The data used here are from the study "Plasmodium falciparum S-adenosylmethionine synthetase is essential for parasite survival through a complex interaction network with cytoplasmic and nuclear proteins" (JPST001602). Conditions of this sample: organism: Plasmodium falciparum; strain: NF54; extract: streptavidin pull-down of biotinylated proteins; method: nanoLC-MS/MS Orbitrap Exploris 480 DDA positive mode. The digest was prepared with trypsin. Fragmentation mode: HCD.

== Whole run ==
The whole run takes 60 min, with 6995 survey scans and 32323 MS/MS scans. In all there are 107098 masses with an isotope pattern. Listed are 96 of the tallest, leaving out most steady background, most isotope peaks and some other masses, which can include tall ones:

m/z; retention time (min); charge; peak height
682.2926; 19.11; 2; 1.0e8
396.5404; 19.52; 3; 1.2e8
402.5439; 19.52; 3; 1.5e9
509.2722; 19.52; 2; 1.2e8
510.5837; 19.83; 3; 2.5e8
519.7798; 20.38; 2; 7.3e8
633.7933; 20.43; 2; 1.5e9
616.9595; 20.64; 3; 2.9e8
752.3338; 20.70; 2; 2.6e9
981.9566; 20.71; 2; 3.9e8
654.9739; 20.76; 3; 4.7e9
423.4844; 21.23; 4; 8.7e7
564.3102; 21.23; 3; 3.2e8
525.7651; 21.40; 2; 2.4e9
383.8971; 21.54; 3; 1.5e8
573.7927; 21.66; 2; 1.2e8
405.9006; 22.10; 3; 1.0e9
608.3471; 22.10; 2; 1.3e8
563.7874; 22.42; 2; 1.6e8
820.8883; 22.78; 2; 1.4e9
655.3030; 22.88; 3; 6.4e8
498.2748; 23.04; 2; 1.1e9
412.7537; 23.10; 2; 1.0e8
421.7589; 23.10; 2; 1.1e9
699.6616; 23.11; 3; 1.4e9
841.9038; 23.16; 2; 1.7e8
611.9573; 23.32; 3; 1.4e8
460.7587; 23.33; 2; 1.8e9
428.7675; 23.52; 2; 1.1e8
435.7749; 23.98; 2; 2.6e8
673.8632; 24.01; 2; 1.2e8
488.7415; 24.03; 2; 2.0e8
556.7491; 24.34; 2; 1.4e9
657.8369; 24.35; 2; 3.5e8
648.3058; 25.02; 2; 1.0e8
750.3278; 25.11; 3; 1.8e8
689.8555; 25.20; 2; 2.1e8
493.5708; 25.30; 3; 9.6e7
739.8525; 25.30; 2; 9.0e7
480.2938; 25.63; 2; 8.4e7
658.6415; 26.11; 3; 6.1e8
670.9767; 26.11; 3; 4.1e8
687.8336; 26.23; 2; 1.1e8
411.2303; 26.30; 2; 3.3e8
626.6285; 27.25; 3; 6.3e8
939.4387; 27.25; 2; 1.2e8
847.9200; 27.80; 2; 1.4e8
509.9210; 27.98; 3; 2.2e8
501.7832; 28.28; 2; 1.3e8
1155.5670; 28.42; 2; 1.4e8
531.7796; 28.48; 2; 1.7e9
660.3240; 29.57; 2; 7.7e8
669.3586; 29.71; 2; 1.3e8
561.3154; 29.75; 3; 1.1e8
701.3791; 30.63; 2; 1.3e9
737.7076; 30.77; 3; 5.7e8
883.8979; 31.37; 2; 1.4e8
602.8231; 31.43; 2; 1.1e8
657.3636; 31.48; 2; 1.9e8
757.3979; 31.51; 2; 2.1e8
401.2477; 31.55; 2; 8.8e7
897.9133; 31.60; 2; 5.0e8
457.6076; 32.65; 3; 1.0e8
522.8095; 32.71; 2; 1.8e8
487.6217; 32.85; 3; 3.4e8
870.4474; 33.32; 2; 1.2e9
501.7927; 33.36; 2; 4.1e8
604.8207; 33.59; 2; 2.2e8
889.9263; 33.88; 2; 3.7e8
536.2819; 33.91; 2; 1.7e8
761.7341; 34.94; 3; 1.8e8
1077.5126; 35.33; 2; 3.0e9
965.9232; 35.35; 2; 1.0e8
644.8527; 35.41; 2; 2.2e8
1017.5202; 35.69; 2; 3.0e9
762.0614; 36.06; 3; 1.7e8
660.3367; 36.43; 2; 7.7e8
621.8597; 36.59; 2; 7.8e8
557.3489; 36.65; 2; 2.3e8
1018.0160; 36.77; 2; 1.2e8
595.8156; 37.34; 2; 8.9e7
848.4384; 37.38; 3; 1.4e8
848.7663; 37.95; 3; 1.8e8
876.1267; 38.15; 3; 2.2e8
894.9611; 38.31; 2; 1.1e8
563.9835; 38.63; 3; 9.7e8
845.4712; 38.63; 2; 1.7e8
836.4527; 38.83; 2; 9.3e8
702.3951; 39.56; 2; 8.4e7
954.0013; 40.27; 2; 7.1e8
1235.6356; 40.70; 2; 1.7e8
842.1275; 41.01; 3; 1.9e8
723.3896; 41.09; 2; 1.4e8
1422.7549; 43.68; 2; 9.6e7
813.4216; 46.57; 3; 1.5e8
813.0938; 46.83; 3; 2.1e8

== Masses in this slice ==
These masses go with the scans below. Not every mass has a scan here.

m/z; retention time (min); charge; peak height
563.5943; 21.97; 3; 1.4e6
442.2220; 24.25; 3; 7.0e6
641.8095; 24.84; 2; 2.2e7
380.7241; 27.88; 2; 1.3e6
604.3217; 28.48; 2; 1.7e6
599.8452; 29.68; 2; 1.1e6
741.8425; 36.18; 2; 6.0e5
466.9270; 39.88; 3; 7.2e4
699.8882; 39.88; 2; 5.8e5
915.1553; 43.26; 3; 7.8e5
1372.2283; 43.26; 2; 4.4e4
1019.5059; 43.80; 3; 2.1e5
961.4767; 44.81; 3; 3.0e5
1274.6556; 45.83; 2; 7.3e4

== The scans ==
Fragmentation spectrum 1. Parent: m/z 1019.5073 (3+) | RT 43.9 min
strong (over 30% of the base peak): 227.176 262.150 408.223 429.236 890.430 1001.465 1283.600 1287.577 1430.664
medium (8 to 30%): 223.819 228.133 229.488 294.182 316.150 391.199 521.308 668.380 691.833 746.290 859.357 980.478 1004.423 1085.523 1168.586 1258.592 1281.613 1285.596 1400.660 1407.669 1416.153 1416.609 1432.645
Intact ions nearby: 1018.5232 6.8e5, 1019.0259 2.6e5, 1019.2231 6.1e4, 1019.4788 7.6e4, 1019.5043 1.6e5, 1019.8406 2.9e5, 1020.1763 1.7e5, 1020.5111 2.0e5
Peak assignments:
* 294.182 = y2 +FK
* 408.223 = y3 +N
* 521.308 = y4 +L
* 668.380 = y5 +F
* 1283.600 = y11
* 1430.664 = y12 +F
* 227.176 = b2 +LL
* 429.236 = b4 +SD
* 1287.577 = b11
* 1400.660 = b12 +L
* 391.199 = y3-NH3
* 691.833 = b12-H2O++
* 228.133 = internal-LN
* 316.150 = internal-LSD
Matches:
1. LLSDIYSNEDHLLLFSNNANDFLNFK (0.90)

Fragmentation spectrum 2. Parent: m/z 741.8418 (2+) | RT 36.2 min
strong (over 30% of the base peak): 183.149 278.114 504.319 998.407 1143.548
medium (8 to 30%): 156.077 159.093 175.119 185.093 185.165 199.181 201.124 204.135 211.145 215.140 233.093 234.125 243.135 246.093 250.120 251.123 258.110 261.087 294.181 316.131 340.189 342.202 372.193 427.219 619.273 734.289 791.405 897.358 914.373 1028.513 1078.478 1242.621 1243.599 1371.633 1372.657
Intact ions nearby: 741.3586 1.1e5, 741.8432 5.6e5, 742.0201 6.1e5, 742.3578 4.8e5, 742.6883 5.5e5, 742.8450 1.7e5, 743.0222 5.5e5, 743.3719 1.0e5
Peak assignments:
* 204.135 = y2 +GK
* 619.273 = y6
* 734.289 = y7 +D
* 897.358 = y8 +Y
* 998.407 = y9 +T
* 1371.633 = y12 +FLL
* 372.193 = b3 +(pyro)-QFL
Matches:
1. (pyro)-QFLLTYDNDADGK (0.99)

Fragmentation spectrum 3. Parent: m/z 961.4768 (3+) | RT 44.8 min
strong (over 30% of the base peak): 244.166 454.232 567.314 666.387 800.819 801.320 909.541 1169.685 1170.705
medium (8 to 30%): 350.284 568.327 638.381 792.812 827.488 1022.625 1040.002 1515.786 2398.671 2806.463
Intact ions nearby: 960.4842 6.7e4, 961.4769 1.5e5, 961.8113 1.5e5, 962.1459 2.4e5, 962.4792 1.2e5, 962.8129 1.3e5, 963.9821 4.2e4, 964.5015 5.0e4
Peak assignments:
* 244.166 = y2 +PK
* 909.541 = y8
* 1022.625 = y9 +I
* 1169.685 = y10 +F
* 800.819 = b14++
* 454.232 = internal-PLNE
* 567.314 = internal-PLNEL
* 666.387 = internal-PLNELV
* 801.320 = b14++ iso1
Matches:
1. NNHSTNQQNDADNFLFIPLNELVPK (0.60)

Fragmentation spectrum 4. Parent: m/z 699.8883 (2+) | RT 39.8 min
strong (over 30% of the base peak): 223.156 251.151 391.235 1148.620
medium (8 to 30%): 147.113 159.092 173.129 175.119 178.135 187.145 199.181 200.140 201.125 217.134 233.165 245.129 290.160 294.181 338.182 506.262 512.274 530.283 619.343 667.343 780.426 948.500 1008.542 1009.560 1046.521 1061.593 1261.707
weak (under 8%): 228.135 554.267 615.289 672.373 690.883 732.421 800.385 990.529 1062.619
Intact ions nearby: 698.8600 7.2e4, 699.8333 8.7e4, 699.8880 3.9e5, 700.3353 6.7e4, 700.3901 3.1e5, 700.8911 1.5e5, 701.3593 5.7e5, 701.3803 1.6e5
Peak assignments:
* 147.113 = y1 +K
* 294.181 = y2 +F
* 391.235 = y3 +P
* 506.262 = y4 +D
* 619.343 = y5 +I
* 948.500 = y8 +SEL
* 1061.593 = y9 +L
* 1148.620 = y10 +S
* 1261.707 = y11 +L
* 251.151 = b2 +HL
* 338.182 = b3 +S
* 667.343 = b6 +LSE
* 780.426 = b7 +L
* 1008.542 = b9 +ID
* 990.529 = b9-H2O
* 223.156 = a2
* 690.883 = parent-H2O++
* 173.129 = internal-LS-CO
* 201.125 = internal-LS
* 217.134 = internal-PF-CO
* 245.129 = internal-PF
Matches:
1. HLSLSELIDPFK (0.99)

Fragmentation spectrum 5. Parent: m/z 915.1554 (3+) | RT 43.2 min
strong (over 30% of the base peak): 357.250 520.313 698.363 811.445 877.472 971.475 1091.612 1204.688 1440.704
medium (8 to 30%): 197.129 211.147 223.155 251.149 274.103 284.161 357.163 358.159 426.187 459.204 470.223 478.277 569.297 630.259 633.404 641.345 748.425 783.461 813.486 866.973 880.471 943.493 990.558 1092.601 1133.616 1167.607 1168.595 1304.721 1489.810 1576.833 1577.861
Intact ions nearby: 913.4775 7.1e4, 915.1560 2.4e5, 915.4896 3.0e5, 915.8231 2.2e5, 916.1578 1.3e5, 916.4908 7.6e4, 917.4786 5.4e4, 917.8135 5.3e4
Peak assignments:
* 357.250 = y3 +PIK
* 520.313 = y4 +Y
* 633.404 = y5 +L
* 748.425 = y6 +D
* 877.472 = y7 +E
* 990.558 = y8 +L
* 1091.612 = y9 +T
* 1204.688 = y10 +L
* 1489.810 = y13 +GEV
* 1576.833 = y14 +S
* 251.149 = b2 +HI
* 478.277 = b4 +IN
* 641.345 = b5 +Y
* 698.363 = b6 +G
* 811.445 = b7 +I
* 971.475 = b8 +C(cam)
* 1167.607 = b10 +PV
* 1440.704 = b13 +SGE
* 223.155 = a2
* 197.129 = internal-PV
* 211.147 = internal-PI
* 274.103 = internal-SGE
* 284.161 = internal-PVS
* 358.159 = internal-LED
* 470.223 = internal-PVSGE
* 569.297 = internal-PVSGEV
Matches:
1. HIINYGIC(cam)PVSGEVLTLEDLYPIK (0.99)

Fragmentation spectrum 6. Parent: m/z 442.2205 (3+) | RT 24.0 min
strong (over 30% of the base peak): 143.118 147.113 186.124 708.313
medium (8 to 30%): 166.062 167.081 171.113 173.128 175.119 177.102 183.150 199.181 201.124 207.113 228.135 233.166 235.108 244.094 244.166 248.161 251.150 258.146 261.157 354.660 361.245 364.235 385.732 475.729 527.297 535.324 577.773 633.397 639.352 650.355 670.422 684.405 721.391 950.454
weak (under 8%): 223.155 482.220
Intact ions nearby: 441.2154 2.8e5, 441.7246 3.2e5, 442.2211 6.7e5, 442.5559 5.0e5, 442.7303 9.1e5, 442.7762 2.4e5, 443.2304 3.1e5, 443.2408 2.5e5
Peak assignments:
* 175.119 = y1 +R
* 482.220 = y3 +C(cam)F
* 708.313 = y5 +PE
* 354.660 = y5++
* 950.454 = y8 +GGK
* 475.729 = y8++
* 577.773 = y10++ +GF
* 171.113 = b2 +GL
* 228.135 = b3 +G
* 143.118 = a2
Matches:
1. GLGFGGKPEC(cam)FR (0.99)

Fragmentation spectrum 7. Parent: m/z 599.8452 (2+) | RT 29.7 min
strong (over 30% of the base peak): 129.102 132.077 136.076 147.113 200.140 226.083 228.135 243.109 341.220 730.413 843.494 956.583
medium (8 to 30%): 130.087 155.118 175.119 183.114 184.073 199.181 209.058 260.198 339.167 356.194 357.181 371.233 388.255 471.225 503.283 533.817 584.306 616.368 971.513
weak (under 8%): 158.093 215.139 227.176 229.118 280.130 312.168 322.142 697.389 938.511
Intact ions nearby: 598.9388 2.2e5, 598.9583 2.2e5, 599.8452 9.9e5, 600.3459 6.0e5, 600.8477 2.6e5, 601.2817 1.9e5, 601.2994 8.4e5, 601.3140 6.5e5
Peak assignments:
* 147.113 = y1 +K
* 260.198 = y2 +I
* 388.255 = y3 +Q
* 503.283 = y4 +D
* 616.368 = y5 +L
* 730.413 = y6 +N
* 843.494 = y7 +I
* 956.583 = y8 +I
* 243.109 = b2 +NQ
* 356.194 = b3 +I
* 129.102 = y1-H2O
* 130.087 = y1-NH3
* 371.233 = y3-NH3
* 533.817 = y9-H2O++
* 226.083 = b2-NH3
* 339.167 = b3-NH3
* 199.181 = internal-II-CO
* 200.140 = internal-IN-CO
* 227.176 = internal-II
* 228.135 = internal-IN
* 229.118 = internal-LD
* 341.220 = internal-IIN
* 471.225 = internal-NLDQ
Matches:
1. NQIINLDQIK (0.99)

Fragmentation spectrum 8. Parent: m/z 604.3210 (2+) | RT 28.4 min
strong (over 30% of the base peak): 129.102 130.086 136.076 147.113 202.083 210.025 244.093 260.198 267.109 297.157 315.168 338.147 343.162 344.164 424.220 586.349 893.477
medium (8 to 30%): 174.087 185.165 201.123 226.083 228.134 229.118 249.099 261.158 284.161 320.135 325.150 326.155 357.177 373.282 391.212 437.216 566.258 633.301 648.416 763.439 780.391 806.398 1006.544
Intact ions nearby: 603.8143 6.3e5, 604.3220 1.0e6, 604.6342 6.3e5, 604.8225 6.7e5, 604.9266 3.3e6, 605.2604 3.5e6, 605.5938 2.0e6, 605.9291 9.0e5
Peak assignments:
* 147.113 = y1 +K
* 261.158 = y2 +N
* 424.220 = y3 +Y
* 780.391 = y6 +NEI
* 893.477 = y7 +I
* 202.083 = b2 +NS
* 315.168 = b3 +I
* 129.102 = y1-H2O
* 130.086 = y1-NH3
* 297.157 = b3-H2O
* 174.087 = a2
* 357.177 = internal-INE
* 136.076 = imm Y
Matches:
1. NSIINEIYNK (0.99)

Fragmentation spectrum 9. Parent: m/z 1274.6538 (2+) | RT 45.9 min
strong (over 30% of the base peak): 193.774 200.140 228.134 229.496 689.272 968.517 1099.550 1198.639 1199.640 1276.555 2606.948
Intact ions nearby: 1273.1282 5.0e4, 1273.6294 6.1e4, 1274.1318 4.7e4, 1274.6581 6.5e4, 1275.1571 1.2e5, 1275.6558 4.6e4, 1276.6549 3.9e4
Peak assignments:
* 968.517 = y8
* 1099.550 = y9 +M
* 1198.639 = y10 +V
* 228.134 = b2 +NI
* 200.140 = a2
* 1199.640 = y10 iso1
Matches:
1. NIETYFNNQLIVMGYNNFILK (0.60)

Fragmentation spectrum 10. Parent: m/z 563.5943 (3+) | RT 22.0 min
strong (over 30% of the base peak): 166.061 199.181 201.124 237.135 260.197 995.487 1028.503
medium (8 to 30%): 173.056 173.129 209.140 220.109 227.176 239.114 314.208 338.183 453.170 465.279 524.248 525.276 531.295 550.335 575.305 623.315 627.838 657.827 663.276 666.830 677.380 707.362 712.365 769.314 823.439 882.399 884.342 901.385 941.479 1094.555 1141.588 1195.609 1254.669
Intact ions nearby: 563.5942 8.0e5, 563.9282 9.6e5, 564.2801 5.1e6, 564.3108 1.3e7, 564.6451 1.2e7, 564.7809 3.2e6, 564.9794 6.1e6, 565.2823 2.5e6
Peak assignments:
* 524.248 = y4
* 623.315 = y5 +V
Matches:
1. DVHDNLGNNSVDFSR (0.60)
Probable co-eluting peptide: VHTVLISTQHAEDIK [z=3] - b2 237.135, y2 260.197, b3 338.183, b5 550.335, y5 575.305, y6 712.365, y9 1028.503, y10 1141.588, y11 1254.669

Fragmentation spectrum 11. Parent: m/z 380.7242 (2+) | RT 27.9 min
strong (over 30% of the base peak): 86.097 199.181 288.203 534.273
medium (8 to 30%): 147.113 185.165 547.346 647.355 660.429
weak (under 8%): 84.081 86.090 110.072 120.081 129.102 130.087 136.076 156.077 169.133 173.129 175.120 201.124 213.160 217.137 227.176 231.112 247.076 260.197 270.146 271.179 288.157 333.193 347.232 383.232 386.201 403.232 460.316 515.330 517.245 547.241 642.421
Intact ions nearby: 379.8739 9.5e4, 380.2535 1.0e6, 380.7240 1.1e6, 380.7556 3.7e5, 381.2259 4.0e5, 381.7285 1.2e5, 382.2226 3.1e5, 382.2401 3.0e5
Peak assignments: nothing assigned
Matches: not identified

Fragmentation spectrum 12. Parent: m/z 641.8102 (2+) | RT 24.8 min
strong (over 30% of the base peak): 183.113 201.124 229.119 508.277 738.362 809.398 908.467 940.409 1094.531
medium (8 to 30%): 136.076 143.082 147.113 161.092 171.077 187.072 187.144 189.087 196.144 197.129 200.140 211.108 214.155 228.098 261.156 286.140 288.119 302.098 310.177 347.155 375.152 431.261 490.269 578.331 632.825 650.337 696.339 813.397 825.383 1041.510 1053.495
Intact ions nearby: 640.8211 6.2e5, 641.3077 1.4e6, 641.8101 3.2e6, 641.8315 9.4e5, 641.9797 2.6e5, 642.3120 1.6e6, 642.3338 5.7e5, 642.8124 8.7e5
Peak assignments:
* 147.113 = y1 +K
* 261.156 = y2 +N
* 431.261 = y4 +GL
* 578.331 = y5 +F
* 738.362 = y6 +C(cam)
* 809.398 = y7 +A
* 908.467 = y8 +V
* 1094.531 = y10 +GE
* 189.087 = b2 +ST
* 375.152 = b4 +GE
* 171.077 = b2-H2O
* 228.098 = b3-H2O
* 161.092 = a2
* 347.155 = a4
* 286.140 = internal-GEV
* 288.119 = internal-TGE
Matches:
1. STGEVAC(cam)FGLNK (0.99)

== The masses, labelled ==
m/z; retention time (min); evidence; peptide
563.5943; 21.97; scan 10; DVHDNLGNNSVDFSR (uncertain)
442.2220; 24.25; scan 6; GLGFGGKPEC(cam)FR
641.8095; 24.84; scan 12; STGEVAC(cam)FGLNK
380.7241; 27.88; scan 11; unknown
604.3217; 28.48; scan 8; NSIINEIYNK
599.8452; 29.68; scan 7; NQIINLDQIK
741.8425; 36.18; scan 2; (pyro)-QFLLTYDNDADGK
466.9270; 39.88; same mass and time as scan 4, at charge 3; HLSLSELIDPFK
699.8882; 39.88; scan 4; HLSLSELIDPFK
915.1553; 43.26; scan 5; HIINYGIC(cam)PVSGEVLTLEDLYPIK
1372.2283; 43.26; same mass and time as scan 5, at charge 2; HIINYGIC(cam)PVSGEVLTLEDLYPIK
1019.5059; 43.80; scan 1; LLSDIYSNEDHLLLFSNNANDFLNFK
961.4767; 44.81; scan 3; NNHSTNQQNDADNFLFIPLNELVPK (uncertain)
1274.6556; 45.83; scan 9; NIETYFNNQLIVMGYNNFILK (uncertain)